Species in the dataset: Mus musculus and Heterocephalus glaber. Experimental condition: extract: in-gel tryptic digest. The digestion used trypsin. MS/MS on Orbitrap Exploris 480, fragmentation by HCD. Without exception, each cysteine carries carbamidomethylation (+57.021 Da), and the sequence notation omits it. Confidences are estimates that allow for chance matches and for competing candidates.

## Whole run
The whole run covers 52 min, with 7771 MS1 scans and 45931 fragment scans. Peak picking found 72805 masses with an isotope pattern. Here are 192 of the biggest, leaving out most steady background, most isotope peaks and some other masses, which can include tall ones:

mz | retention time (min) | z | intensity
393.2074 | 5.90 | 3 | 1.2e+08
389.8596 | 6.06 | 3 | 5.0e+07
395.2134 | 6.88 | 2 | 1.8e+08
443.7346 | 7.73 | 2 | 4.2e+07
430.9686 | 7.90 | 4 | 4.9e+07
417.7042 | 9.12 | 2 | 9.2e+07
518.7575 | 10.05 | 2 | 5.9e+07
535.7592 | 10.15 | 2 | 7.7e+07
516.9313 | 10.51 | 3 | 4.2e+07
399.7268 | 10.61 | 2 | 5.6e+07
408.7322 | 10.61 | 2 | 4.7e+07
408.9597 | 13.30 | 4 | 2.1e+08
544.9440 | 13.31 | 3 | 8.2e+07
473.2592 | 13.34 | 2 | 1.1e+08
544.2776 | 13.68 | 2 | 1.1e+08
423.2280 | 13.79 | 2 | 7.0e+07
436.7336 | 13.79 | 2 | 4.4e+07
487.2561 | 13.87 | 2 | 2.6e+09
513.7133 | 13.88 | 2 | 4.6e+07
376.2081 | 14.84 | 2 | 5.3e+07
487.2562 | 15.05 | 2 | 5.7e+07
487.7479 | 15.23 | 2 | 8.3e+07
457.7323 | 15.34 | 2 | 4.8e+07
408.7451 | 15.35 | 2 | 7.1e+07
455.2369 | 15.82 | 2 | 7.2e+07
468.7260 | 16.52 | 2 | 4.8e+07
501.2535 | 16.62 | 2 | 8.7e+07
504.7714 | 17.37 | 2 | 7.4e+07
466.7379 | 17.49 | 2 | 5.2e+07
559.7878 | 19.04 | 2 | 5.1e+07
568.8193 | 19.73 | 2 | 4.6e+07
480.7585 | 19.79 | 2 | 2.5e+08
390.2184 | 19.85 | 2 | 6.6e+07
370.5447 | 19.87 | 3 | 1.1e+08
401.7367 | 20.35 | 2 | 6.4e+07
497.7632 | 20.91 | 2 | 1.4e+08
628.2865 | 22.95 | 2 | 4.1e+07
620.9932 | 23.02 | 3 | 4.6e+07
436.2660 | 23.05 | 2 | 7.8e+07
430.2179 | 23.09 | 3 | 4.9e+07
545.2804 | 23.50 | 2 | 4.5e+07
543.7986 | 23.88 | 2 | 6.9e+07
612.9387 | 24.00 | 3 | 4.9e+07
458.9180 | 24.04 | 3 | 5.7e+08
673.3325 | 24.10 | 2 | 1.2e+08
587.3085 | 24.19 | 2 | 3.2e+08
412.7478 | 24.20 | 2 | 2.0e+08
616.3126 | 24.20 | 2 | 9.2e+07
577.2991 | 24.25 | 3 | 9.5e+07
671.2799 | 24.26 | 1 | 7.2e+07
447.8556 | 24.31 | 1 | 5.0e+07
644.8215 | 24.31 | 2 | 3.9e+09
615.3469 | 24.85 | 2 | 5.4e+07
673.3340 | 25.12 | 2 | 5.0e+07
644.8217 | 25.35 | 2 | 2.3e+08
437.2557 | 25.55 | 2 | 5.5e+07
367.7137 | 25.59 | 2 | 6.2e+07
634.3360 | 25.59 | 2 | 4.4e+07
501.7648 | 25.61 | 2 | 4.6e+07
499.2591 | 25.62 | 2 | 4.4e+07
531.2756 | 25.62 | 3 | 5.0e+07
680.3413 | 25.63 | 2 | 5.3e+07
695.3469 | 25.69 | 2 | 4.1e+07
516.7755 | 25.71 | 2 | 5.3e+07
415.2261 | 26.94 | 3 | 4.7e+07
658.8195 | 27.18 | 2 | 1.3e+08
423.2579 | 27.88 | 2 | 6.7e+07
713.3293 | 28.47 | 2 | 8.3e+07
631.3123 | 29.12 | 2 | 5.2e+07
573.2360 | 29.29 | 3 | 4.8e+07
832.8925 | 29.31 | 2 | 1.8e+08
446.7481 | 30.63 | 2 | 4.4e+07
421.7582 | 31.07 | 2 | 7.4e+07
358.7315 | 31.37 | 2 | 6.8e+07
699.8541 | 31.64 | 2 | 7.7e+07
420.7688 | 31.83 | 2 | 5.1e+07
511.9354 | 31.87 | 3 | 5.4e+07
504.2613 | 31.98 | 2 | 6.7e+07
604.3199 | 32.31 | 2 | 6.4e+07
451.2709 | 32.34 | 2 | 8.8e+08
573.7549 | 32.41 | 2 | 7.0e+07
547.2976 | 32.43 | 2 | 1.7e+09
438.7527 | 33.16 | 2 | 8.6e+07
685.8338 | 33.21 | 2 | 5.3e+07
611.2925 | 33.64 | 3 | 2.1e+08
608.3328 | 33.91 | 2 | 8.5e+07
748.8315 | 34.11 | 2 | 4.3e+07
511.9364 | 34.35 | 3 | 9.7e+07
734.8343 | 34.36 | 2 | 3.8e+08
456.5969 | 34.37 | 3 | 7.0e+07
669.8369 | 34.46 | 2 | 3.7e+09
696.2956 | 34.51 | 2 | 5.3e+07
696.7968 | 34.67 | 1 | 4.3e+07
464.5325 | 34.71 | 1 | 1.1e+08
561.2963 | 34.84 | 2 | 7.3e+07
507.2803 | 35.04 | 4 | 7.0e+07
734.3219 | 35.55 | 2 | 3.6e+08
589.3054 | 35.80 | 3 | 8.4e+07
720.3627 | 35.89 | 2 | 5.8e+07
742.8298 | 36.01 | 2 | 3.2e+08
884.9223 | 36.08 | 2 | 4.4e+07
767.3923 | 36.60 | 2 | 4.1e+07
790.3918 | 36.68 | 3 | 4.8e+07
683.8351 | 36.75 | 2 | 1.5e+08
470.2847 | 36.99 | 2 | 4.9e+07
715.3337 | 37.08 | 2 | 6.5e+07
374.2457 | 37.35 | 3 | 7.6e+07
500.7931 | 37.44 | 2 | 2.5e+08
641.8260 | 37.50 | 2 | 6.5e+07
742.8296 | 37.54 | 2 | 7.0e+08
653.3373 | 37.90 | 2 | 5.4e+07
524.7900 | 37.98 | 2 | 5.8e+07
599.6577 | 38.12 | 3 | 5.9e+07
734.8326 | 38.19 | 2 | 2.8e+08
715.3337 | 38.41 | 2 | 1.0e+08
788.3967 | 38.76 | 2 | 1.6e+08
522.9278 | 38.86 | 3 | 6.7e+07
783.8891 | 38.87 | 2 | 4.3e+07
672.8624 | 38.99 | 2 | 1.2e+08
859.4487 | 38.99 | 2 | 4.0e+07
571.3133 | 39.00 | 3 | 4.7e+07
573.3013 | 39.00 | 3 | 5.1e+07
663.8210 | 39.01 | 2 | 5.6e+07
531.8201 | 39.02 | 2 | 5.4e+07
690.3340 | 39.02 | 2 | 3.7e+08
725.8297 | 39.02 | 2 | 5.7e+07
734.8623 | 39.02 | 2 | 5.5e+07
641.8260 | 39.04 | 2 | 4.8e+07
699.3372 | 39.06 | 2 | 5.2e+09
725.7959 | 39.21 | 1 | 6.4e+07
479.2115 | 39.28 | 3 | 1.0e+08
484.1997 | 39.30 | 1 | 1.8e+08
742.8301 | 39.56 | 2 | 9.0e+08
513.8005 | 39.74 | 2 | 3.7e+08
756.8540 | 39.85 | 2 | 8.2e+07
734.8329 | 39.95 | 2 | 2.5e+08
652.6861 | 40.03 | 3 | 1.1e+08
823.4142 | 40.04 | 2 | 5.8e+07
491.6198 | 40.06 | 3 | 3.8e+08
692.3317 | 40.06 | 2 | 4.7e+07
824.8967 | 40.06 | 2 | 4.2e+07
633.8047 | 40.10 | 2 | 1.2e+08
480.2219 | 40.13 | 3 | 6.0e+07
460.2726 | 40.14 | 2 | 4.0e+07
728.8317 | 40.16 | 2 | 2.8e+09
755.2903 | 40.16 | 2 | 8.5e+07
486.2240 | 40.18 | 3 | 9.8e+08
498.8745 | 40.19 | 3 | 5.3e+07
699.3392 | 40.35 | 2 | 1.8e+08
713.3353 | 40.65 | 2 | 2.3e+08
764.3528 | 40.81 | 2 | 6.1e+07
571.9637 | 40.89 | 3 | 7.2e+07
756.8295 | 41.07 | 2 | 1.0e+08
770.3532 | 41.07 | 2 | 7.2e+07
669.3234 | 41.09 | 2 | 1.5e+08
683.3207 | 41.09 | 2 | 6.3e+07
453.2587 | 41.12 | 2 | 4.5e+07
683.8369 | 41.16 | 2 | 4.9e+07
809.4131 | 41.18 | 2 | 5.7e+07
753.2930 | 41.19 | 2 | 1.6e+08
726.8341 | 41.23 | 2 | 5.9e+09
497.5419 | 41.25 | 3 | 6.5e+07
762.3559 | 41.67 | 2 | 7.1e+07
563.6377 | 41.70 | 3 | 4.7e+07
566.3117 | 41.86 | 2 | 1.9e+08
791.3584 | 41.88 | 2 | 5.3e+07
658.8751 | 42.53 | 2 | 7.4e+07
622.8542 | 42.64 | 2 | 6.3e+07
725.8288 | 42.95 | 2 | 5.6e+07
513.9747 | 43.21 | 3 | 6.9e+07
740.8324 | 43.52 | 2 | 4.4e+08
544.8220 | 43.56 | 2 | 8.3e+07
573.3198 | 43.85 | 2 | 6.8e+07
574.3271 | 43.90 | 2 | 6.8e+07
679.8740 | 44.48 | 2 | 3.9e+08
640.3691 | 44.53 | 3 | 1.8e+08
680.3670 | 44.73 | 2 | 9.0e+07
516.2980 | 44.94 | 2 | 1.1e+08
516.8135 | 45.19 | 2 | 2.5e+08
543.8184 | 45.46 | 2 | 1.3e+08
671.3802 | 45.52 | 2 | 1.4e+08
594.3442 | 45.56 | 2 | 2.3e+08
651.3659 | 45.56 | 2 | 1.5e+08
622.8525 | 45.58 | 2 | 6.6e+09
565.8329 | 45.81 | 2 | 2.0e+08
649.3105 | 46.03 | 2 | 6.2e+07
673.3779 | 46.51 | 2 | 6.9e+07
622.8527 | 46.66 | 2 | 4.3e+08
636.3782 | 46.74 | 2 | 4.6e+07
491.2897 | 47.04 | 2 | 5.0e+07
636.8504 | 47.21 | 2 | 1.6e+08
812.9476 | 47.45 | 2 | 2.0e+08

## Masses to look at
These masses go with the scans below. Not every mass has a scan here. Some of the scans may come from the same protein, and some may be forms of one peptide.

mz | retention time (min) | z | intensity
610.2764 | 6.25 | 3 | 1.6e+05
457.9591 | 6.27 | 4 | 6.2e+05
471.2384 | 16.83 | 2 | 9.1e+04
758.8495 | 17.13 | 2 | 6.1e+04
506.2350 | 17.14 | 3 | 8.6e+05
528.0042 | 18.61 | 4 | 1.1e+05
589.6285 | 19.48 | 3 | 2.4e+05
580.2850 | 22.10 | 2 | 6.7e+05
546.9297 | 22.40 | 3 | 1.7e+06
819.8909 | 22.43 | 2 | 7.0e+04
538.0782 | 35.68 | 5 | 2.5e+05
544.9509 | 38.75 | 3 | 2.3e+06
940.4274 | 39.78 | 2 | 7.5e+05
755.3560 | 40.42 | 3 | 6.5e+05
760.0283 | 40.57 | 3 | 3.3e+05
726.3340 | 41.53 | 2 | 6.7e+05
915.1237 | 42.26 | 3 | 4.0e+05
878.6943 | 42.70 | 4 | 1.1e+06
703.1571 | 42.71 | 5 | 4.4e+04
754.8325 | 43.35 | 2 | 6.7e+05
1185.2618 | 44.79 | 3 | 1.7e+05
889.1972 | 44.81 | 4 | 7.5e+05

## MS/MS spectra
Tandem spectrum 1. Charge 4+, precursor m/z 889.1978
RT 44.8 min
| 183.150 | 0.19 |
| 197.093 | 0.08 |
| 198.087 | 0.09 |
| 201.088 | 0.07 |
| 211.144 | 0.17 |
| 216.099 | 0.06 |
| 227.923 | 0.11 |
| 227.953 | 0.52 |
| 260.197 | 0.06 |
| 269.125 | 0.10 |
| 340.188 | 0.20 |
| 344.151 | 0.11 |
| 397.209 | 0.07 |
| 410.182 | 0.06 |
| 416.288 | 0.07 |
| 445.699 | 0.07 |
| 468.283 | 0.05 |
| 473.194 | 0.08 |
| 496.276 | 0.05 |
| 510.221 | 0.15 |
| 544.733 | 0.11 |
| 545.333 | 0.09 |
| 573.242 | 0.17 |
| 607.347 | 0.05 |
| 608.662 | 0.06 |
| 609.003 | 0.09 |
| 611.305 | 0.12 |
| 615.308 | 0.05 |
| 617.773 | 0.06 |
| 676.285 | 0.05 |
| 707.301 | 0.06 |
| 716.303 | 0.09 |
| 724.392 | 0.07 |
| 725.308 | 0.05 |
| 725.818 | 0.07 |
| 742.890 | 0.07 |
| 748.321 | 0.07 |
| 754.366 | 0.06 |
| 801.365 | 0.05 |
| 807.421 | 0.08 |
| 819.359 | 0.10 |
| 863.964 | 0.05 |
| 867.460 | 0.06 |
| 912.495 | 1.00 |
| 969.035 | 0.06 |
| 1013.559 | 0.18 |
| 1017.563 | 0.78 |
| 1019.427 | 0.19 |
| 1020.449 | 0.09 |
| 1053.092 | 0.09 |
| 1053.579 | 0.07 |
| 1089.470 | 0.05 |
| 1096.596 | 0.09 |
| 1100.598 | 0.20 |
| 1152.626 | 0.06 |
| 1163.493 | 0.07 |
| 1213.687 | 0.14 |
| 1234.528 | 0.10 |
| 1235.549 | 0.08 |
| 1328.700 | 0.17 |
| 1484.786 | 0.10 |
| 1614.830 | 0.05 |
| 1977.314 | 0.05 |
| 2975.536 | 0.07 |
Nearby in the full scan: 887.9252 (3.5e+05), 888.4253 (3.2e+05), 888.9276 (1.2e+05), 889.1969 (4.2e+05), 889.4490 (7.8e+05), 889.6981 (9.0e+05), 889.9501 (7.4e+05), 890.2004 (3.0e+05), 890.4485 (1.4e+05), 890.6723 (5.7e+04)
Labelled peaks: [(260.197, "y2 +LK"), (416.288, "y4 +GV"), (545.333, "y5 +E"), (1013.559, "y9"), (1100.598, "y10 +S"), (1213.687, "y11 +I"), (607.347, "y11(2+)"), (1328.700, "y12 +D"), (1484.786, "y14 +GV"), (742.890, "y14(2+)"), (807.421, "y15(2+) +E"), (863.964, "y16(2+) +L"), (912.495, "y17(2+) +P"), (608.662, "y17(3+)"), (969.035, "y18(2+) +L"), (1017.563, "y19(2+) +P"), (1053.092, "y20(2+) +A"), (1096.596, "y21(2+) +S"), (344.151, "b3 +[Acetyl]-TAE"), (473.194, "b4 +E"), (748.321, "b6 +M[Oxidation]K"), (819.359, "b7 +A"), (410.182, "b7(2+)"), (445.699, "b8(2+) +A"), (1019.427, "b9 +E"), (510.221, "b9(2+)"), (1163.493, "b11 +SG"), (1234.528, "b12 +A"), (617.773, "b12(2+)"), (725.308, "b14(2+) +QS"), (197.093, "b2-H2O"), (544.733, "b10-H2O(2+)"), (573.242, "b11-H2O(2+)"), (716.303, "b14-H2O(2+)"), (183.150, "int(PL-CO)"), (198.087, "int(QS-H2O)"), (201.088, "int(AE)"), (211.144, "int(PL)"), (216.099, "int(QS)"), (340.188, "int(PLE)"), (397.209, "int(PLEG)"), (496.276, "int(PLEGV)"), (611.305, "int(PLEGVD)")]
Interpretation: [Acetyl]-TAEEM[Oxidation]KAAESGAQSAPLPLEGVDISPKQDEGVLK (99%)
Protein: peptidylprolyl isomerase (FKBP4, A0A0P6JID0, Heterocephalus glaber)

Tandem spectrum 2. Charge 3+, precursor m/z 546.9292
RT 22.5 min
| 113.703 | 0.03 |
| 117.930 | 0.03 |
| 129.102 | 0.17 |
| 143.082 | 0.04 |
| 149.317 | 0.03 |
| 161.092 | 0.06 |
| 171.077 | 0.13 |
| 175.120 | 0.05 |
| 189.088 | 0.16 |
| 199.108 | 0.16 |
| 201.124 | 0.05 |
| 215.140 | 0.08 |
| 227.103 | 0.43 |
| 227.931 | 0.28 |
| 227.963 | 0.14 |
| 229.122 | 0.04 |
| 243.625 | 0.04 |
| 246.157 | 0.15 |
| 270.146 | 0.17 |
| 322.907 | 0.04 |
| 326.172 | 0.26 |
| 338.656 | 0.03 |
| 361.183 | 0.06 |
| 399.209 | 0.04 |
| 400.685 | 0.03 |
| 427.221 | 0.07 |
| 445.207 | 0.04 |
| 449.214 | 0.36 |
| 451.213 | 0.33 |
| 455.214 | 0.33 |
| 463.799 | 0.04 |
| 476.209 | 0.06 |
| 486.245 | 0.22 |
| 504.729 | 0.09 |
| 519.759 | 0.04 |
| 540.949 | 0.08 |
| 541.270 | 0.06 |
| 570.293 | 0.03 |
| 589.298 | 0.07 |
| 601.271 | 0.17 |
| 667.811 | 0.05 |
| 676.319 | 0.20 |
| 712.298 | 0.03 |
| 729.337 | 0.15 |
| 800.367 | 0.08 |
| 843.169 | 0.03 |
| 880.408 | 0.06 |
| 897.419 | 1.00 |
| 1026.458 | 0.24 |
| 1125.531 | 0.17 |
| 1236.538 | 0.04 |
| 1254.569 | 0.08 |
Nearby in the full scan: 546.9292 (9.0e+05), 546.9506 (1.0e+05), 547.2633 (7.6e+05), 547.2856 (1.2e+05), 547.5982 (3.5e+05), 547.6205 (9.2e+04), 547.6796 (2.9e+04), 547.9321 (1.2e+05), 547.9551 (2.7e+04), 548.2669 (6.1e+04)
Labelled peaks: [(175.120, "y1 +R"), (399.209, "y3 +HS"), (486.245, "y4 +S"), (243.625, "y4(2+)"), (601.271, "y5 +D"), (729.337, "y6 +Q"), (800.367, "y7 +A"), (400.685, "y7(2+)"), (897.419, "y8 +P"), (449.214, "y8(2+)"), (1026.458, "y9 +E"), (1125.531, "y10 +V"), (1254.569, "y11 +E"), (676.319, "y12(2+) +P"), (451.213, "y12(3+)"), (189.088, "b2 +TS"), (712.298, "y6-NH3"), (504.729, "y9-H2O(2+)"), (667.811, "y12-NH3(2+)"), (171.077, "b2-H2O"), (270.146, "b3-H2O"), (161.092, "a2"), (199.108, "int(PE-CO)"), (227.103, "int(PE)"), (326.172, "int(VPE)"), (455.214, "int(PEVE)")]
Interpretation: TSVPEVEPAQDSHSR (99%)
Protein: Peripherin isoform X1 (Prph, A0AAX6PYW5, Heterocephalus glaber)

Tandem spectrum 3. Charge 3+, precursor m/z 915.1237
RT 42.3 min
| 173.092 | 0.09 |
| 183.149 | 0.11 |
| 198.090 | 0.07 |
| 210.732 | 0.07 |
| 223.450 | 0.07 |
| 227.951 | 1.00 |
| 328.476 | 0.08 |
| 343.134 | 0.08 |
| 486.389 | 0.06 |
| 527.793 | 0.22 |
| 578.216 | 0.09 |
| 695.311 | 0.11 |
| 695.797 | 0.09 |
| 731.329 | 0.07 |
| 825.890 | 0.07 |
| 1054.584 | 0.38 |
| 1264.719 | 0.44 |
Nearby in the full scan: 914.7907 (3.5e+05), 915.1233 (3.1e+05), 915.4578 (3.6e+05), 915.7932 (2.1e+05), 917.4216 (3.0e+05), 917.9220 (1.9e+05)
Labelled peaks: [(1054.584, "y10"), (527.793, "y10(2+)"), (1264.719, "y12 +PL"), (173.092, "b2 +TA"), (578.216, "b5 +EEM[Oxidation]"), (695.311, "b14-H2O(2+)"), (695.797, "b14-NH3(2+)")]
Interpretation: TAEEM[Oxidation]KAAESGAQSAPLPLEGVDISPK at M+1 (60%)
Protein: peptidylprolyl isomerase (FKBP4, A0A0P6JID0, Heterocephalus glaber), if the peptide is right

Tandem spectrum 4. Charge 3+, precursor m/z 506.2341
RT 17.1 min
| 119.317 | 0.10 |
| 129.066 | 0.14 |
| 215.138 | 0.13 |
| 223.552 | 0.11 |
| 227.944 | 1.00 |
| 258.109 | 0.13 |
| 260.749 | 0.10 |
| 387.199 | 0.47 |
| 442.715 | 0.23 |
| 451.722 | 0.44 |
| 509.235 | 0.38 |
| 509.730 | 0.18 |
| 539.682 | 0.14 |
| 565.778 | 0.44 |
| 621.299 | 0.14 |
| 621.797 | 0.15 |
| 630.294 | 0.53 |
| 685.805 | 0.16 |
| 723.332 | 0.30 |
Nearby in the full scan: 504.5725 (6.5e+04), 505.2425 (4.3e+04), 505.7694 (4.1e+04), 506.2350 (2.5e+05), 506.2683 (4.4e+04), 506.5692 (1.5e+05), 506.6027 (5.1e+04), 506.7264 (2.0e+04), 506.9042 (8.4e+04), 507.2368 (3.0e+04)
Labelled peaks: [(387.199, "y6(2+)"), (451.722, "y7(2+) +E"), (509.235, "y8(2+) +D"), (565.778, "y9(2+) +I"), (630.294, "y10(2+) +E"), (723.332, "y12(2+) +GE"), (129.066, "b2 +AG"), (258.109, "b3 +E"), (442.715, "y7-H2O(2+)"), (621.299, "y10-H2O(2+)"), (621.797, "y10-H2O(2+) isotope")]
Interpretation: AGEEIDEPSERER (99%)
Protein: Zinc finger protein 512 (Znf512, A0AAX6NXN3, Heterocephalus glaber)

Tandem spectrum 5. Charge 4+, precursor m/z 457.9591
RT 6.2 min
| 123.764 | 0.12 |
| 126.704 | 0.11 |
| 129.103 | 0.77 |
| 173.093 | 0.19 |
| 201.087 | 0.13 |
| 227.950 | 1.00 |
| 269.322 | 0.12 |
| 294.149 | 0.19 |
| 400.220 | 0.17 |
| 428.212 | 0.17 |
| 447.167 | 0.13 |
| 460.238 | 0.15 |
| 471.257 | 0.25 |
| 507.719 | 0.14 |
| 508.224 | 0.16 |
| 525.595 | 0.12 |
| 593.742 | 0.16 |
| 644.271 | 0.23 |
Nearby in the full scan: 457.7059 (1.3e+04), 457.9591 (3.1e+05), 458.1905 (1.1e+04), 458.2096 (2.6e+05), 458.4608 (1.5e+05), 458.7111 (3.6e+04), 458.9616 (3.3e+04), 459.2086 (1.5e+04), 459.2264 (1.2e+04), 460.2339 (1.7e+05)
Labelled peaks: [(294.149, "y2 +M[Oxidation]K"), (507.719, "y8(2+)"), (593.742, "y10(2+) +GD"), (644.271, "y11(2+) +T"), (400.220, "b4"), (471.257, "b5 +A"), (129.103, "y1-H2O"), (460.238, "y4-CH4SO"), (508.224, "y8(2+) isotope")]
Interpretation: AKAEAATGDHHTDTEM[Oxidation]K (90%)
Protein: peptidylprolyl isomerase (FKBP4, A0A0P6JID0, Heterocephalus glaber)

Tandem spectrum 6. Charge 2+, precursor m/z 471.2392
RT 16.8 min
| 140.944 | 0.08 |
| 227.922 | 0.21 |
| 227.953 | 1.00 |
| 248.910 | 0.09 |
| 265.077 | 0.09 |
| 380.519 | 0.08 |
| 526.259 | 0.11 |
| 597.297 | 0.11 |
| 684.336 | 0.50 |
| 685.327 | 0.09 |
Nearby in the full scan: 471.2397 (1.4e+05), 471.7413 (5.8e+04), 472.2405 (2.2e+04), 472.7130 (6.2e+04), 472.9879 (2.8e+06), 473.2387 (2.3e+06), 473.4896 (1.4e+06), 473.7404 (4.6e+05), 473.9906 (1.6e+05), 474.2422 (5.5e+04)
Labelled peaks: [(526.259, "y4"), (597.297, "y5 +A"), (684.336, "y6 +S")]
Interpretation: ASVSATSYR (90%)
Protein: Peripherin isoform X1 (Prph, A0AAX6PYW5, Heterocephalus glaber)

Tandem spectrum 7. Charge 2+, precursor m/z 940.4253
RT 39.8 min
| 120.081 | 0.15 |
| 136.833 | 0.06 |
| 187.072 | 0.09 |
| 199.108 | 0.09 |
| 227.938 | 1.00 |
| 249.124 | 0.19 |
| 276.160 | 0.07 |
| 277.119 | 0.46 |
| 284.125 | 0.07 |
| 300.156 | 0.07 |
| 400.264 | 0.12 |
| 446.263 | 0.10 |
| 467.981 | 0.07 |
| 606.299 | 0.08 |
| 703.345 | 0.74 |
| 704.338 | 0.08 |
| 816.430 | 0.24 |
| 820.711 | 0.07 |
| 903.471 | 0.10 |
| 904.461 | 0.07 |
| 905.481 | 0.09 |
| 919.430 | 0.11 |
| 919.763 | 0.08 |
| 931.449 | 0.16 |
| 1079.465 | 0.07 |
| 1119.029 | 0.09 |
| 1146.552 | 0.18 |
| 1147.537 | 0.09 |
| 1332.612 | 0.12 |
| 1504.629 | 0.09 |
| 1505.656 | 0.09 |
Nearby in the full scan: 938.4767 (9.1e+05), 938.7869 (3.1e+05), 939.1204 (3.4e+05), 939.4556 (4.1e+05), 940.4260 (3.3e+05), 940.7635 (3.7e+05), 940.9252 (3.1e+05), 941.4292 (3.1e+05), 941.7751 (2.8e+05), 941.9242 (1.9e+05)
Labelled peaks: [(276.160, "y2 +EK"), (446.263, "y4 +GL"), (606.299, "y5 +C"), (703.345, "y6 +P"), (816.430, "y7 +L"), (931.449, "y8 +D"), (1146.552, "y10 +SQ"), (1332.612, "y12 +GE"), (1504.629, "y14 +GD"), (277.119, "b2 +FE"), (249.124, "a2"), (187.072, "int(GE)"), (300.156, "int(GLE)"), (120.081, "Imm-F")]
Interpretation: FEVGDGESQDLPCGLEK (99%)
Protein: peptidylprolyl isomerase (FKBP4, A0A0P6JID0, Heterocephalus glaber)

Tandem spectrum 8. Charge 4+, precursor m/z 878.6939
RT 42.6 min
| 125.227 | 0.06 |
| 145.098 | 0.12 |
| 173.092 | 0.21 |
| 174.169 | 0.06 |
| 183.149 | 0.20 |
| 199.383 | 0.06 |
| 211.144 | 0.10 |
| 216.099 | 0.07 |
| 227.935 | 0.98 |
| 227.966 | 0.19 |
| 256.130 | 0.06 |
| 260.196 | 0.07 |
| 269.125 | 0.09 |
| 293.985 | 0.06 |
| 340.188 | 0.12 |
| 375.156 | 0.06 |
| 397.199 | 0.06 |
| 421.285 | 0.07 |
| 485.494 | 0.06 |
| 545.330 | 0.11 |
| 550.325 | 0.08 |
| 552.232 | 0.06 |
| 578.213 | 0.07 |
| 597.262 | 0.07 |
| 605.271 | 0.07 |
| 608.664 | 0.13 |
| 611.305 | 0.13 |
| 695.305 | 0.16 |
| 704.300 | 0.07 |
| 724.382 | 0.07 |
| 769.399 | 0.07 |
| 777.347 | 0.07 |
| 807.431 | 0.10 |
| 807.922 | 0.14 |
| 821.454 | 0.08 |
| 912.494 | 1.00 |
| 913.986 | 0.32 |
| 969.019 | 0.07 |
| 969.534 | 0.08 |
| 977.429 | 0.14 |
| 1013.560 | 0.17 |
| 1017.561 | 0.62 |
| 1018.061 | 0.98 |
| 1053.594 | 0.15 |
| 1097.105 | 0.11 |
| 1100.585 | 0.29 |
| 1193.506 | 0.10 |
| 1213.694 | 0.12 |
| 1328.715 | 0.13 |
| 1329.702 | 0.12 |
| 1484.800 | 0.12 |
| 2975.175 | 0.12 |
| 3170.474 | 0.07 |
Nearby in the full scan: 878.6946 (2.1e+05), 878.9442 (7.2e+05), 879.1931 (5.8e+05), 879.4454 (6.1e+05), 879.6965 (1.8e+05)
Compared with scan 1, the neutral mass is about 42.02 Da lighter. Shared peaks include scan 1's y11, y12, y14, y15(2+), y17(2+), y17(3+), y18(2+) and y19(2+). Shifted by that mass, divided by the ion's charge: scan 1's b7 to 777.347, b9 to 977.429, b14(2+) to 704.300.
Labelled peaks: [(260.196, "y2 +LK"), (545.330, "y5 +EGV"), (1013.560, "y9"), (1100.585, "y10 +S"), (1213.694, "y11 +I"), (1328.715, "y12 +D"), (1484.800, "y14 +GV"), (807.431, "y15(2+) +E"), (912.494, "y17(2+) +PL"), (608.664, "y17(3+)"), (969.019, "y18(2+) +L"), (1017.561, "y19(2+) +P"), (173.092, "b2 +TA"), (578.213, "b5 +EEM[Oxidation]"), (777.347, "b7 +KA"), (977.429, "b9 +AE"), (704.300, "b14(2+)"), (552.232, "b11-H2O(2+)"), (695.305, "b14-H2O(2+)"), (145.098, "a2"), (183.149, "int(PL-CO)"), (211.144, "int(PL)"), (216.099, "int(QS)"), (256.130, "int(SAP)"), (340.188, "int(PLE)"), (550.325, "int(PLPLE)"), (611.305, "int(PLEGVD)"), (1018.061, "y19(2+) isotope")]
Interpretation: TAEEM[Oxidation]KAAESGAQSAPLPLEGVDISPKQDEGVLK (90%)
Protein: peptidylprolyl isomerase (FKBP4, A0A0P6JID0, Heterocephalus glaber)

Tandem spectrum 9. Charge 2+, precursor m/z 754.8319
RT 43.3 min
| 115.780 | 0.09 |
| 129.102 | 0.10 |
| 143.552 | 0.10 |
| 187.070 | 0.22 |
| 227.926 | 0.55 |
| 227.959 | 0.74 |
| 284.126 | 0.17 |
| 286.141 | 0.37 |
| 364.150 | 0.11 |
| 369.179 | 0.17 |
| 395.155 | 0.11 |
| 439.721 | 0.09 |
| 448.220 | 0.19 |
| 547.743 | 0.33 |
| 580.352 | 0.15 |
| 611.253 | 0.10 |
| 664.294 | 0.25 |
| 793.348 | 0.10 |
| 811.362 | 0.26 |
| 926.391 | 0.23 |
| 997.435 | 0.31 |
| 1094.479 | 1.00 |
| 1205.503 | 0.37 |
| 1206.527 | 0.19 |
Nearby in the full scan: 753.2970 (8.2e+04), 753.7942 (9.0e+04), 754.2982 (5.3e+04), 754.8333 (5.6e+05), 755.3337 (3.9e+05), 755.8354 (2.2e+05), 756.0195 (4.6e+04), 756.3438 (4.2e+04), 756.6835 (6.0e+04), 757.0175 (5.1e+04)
Labelled peaks: no ion series assigned
Interpretation: none found

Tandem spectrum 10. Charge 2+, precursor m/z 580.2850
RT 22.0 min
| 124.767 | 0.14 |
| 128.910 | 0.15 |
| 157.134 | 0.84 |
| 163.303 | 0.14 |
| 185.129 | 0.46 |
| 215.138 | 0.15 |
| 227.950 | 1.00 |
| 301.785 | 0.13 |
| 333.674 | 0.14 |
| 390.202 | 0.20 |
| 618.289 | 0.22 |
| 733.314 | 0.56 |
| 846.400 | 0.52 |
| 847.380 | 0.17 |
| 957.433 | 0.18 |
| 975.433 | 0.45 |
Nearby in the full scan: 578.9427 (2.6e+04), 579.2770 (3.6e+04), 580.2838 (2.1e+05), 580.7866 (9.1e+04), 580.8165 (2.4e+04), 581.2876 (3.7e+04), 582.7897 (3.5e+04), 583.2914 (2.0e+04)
Labelled peaks: [(390.202, "y3 +NEK"), (618.289, "y5 +NN"), (733.314, "y6 +D"), (846.400, "y7 +L"), (975.433, "y8 +E"), (185.129, "b2 +AL"), (957.433, "y8-H2O"), (157.134, "a2")]
Interpretation: ALELDNNNEK (99%)
Protein: peptidylprolyl isomerase (FKBP4, A0A0P6JID0, Heterocephalus glaber)

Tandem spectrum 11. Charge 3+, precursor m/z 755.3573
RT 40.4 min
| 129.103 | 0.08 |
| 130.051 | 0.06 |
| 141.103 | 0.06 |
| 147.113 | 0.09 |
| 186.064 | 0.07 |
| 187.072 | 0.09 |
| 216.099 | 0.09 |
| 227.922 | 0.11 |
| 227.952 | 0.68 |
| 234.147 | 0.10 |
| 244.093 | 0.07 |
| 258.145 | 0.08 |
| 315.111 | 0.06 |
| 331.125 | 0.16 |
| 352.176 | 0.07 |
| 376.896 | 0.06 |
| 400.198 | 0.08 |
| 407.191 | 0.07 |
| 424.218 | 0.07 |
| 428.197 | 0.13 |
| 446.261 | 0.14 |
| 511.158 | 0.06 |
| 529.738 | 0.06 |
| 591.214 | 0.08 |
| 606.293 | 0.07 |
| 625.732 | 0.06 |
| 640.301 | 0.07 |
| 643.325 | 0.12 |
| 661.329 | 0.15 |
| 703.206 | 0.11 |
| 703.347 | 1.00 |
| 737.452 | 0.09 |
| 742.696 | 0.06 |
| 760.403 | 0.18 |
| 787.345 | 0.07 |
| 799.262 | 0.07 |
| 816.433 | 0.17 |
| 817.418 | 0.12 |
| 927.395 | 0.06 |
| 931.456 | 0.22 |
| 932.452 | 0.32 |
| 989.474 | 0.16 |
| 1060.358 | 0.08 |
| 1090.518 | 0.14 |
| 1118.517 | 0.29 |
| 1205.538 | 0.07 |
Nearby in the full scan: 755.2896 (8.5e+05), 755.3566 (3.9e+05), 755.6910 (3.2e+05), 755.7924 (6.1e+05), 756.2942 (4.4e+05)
Against scan 7, this peptide measures about 384.21 Da heavier. Shared peaks include that scan's y4, y5, y6, y7 and y8. Moved by the same mass: scan 7's b2 to 661.329 (b5 here).
Labelled peaks: [(147.113, "y1 +K"), (446.261, "y4 +GLE"), (606.293, "y5 +C"), (703.347, "y6 +P"), (352.176, "y6(2+)"), (816.433, "y7 +L"), (931.456, "y8 +D"), (661.329, "b5"), (760.403, "b6 +V"), (817.418, "b7 +G"), (932.452, "b8 +D"), (989.474, "b9 +G"), (1118.517, "b10 +E"), (1205.538, "b11 +S"), (129.103, "y1-H2O"), (258.145, "y2-H2O"), (400.198, "y7-NH3(2+)"), (643.325, "b5-H2O"), (1090.518, "a10"), (187.072, "int(GE)"), (216.099, "int(SQ)"), (244.093, "int(QD)"), (315.111, "int(PCG)"), (331.125, "int(SQD)"), (428.197, "int(LPCG)")]
Interpretation: EVRFEVGDGESQDLPCGLEK (99%)
Protein: peptidylprolyl isomerase (FKBP4, A0A0P6JID0, Heterocephalus glaber)

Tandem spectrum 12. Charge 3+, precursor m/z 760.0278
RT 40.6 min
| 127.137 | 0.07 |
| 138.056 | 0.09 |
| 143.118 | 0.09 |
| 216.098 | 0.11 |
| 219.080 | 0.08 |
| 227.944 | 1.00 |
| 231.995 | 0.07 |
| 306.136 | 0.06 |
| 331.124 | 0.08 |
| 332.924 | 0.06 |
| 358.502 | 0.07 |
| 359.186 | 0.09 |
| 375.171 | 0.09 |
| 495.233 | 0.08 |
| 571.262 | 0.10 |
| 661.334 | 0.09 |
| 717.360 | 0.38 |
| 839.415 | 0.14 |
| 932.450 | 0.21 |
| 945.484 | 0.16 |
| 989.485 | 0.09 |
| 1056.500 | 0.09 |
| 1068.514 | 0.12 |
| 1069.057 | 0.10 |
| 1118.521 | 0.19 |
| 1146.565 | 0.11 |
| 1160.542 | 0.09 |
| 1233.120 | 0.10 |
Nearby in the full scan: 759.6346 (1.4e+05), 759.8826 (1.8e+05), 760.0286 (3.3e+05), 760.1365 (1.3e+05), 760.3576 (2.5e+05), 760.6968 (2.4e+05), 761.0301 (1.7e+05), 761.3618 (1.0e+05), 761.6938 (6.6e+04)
Labelled peaks: [(717.360, "y6"), (359.186, "y6(2+)"), (945.484, "y8 +DL"), (1160.542, "y10 +SQ"), (661.334, "b5"), (932.450, "b8 +VGD"), (989.485, "b9 +G"), (495.233, "b9(2+)"), (1118.521, "b10 +E"), (1056.500, "y9-NH3"), (331.124, "int(SQD)"), (571.262, "int(PCGLE[Methyl])")]
Interpretation: EVRFEVGDGESQDLPCGLE[Methyl]K (30%); EVRFEVGDGESQDLPCGLEK[Methyl] (5%)
The site of the modification is ambiguous.
Protein: peptidylprolyl isomerase (FKBP4, A0A0P6JID0, Heterocephalus glaber), if the peptide is right

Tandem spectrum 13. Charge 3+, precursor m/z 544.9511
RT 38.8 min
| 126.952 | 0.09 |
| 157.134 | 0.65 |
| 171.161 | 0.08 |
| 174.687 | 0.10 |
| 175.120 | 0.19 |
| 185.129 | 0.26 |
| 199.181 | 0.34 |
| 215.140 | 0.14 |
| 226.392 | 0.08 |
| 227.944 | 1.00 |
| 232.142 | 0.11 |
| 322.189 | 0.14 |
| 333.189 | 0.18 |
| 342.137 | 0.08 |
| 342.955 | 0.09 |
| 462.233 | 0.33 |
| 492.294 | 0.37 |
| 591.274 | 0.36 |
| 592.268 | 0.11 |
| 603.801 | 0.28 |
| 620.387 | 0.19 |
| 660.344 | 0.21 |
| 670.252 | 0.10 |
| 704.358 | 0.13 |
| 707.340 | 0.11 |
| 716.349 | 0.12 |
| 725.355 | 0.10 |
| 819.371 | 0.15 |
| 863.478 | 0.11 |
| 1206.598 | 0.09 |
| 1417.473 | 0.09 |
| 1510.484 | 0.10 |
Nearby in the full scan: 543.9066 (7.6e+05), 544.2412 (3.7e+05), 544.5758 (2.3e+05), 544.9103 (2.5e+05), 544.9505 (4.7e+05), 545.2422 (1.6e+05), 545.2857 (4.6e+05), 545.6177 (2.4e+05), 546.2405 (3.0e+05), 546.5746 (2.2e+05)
Relative to scan 10, this peptide measures about 473.28 Da heavier. Recurring here: that scan's b2. Moved by the same mass: scan 10's y3 to 863.478 (y7 here), y6 to 1206.598 (y10 here).
Labelled peaks: [(175.120, "y1 +R"), (322.189, "y2 +F"), (492.294, "y4 +GL"), (620.387, "y5 +K"), (863.478, "y7 +NE"), (1206.598, "y10 +DNN"), (603.801, "y10(2+)"), (660.344, "y11(2+) +L"), (185.129, "b2 +AL"), (716.349, "y12-NH3(2+)"), (591.274, "b11-NH3(2+)"), (157.134, "a2")]
Interpretation: ALELDNNNEKGLFR (99%)
Protein: peptidylprolyl isomerase (FKBP4, A0A0P6JID0, Heterocephalus glaber)

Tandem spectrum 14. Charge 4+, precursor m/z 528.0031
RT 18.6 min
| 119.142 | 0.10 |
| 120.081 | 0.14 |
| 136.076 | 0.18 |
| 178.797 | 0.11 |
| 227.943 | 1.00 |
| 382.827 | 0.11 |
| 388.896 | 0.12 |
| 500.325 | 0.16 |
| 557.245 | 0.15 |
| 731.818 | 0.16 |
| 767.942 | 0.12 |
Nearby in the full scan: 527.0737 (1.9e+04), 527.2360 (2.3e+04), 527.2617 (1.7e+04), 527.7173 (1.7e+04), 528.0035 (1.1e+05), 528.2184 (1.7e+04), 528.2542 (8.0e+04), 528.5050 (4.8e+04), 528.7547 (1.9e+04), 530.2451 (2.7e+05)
Labelled peaks: [(500.325, "y4"), (557.245, "b9(2+)"), (731.818, "b12(2+) +YGE"), (120.081, "Imm-F"), (136.076, "Imm-Y")]
Interpretation: KPRQEDDEDYGEFPQKK (60%)
Protein: Zinc finger protein 512 (Znf512, A0AAX6NXN3, Heterocephalus glaber), if the peptide is right

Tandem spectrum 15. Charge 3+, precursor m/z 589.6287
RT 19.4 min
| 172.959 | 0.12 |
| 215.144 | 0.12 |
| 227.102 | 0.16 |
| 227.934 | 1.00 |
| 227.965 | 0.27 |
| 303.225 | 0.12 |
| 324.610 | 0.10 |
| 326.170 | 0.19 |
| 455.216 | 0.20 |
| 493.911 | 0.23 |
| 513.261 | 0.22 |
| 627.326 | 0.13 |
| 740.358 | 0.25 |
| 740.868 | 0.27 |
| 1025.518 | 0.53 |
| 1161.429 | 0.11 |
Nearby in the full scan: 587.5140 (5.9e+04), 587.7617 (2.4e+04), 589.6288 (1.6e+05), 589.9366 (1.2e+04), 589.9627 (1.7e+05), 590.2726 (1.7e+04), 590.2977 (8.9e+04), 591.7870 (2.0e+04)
Compared with scan 2, this peptide measures about 128.10 Da heavier. Shifted by that mass, divided by the ion's charge: that scan's y8 to 1025.518 (y9 here), y8(2+) to 513.261 (y9(2+) here), y12(2+) to 740.358 (y13(2+) here), y12(3+) to 493.911 (y13(3+) here).
Labelled peaks: [(1025.518, "y9"), (513.261, "y9(2+)"), (627.326, "y11(2+) +VE"), (740.358, "y13(2+) +PE"), (493.911, "y13(3+)"), (326.170, "int(VPE)"), (455.216, "int(PEVE)")]
Interpretation: TSVPEVEPAQDSHSRK (60%)
Protein: Peripherin isoform X1 (Prph, A0AAX6PYW5, Heterocephalus glaber), if the peptide is right

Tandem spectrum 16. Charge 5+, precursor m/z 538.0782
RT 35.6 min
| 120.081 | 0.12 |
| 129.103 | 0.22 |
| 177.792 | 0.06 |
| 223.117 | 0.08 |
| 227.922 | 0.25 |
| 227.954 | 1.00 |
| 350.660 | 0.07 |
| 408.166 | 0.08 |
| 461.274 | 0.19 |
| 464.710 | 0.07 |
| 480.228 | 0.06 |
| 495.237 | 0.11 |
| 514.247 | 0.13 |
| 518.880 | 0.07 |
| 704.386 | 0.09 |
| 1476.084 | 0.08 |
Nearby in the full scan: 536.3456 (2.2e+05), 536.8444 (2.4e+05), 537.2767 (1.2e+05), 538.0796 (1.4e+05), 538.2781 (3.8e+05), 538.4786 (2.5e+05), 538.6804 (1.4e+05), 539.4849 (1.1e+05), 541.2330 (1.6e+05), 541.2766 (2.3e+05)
Labelled peaks: [(461.274, "y4"), (704.386, "y7 +GSV"), (408.166, "b7(2+)"), (464.710, "b8(2+) +I"), (514.247, "b9(2+) +V"), (129.103, "y1-H2O"), (120.081, "Imm-F")]
Interpretation: M[Oxidation]EKGEHSIVYLKPSYGFGSVGKEK (60%)
Protein: peptidylprolyl isomerase (FKBP4, A0A0P6JID0, Heterocephalus glaber), if the peptide is right

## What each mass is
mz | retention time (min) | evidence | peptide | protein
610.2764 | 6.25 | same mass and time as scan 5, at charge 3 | AKAEAATGDHHTDTEM[Oxidation]K | FKBP4
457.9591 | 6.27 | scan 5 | AKAEAATGDHHTDTEM[Oxidation]K | FKBP4
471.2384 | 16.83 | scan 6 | ASVSATSYR | Prph
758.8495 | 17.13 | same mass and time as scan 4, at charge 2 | AGEEIDEPSERER | Znf512
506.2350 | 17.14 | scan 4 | AGEEIDEPSERER | Znf512
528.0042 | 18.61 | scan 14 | KPRQEDDEDYGEFPQKK (uncertain) | Znf512, if the peptide is right
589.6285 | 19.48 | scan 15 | TSVPEVEPAQDSHSRK (uncertain) | Prph, if the peptide is right
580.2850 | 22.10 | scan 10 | ALELDNNNEK | FKBP4
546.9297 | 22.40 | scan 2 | TSVPEVEPAQDSHSR | Prph
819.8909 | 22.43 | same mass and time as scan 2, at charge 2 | TSVPEVEPAQDSHSR | Prph
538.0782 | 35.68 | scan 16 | M[Oxidation]EKGEHSIVYLKPSYGFGSVGKEK (uncertain) | FKBP4, if the peptide is right
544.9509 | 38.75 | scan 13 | ALELDNNNEKGLFR | FKBP4
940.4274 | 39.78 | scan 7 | FEVGDGESQDLPCGLEK | FKBP4
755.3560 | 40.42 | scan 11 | EVRFEVGDGESQDLPCGLEK | FKBP4
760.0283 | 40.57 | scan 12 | EVRFEVGDGESQDLPCGLE[Methyl]K (only a guess) | FKBP4, if the peptide is right
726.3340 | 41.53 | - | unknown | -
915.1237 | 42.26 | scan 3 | TAEEM[Oxidation]KAAESGAQSAPLPLEGVDISPK at M+1 (uncertain) | FKBP4, if the peptide is right
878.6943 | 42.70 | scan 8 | TAEEM[Oxidation]KAAESGAQSAPLPLEGVDISPKQDEGVLK | FKBP4
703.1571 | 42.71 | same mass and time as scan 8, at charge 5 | TAEEM[Oxidation]KAAESGAQSAPLPLEGVDISPKQDEGVLK | FKBP4
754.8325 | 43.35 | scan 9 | unknown | -
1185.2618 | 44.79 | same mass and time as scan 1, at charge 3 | [Acetyl]-TAEEM[Oxidation]KAAESGAQSAPLPLEGVDISPKQDEGVLK | FKBP4
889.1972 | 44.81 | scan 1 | [Acetyl]-TAEEM[Oxidation]KAAESGAQSAPLPLEGVDISPKQDEGVLK | FKBP4

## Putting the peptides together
- Scans 1, 5, 7, 8, 10, 11 and 13: 6 peptides of peptidylprolyl isomerase (FKBP4, A0A0P6JID0, Heterocephalus glaber). These scans cover residues 2-35, 187-206, 345-358 and 425-441 of its 459 residues. Scans 3, 12 and 16 may belong here too.
- Scans 2 and 6: 2 peptides of Peripherin isoform X1 (Prph, A0AAX6PYW5, Heterocephalus glaber). These scans cover residues 10-18 and 418-432 of its 466 residues. Scan 15 may belong here too.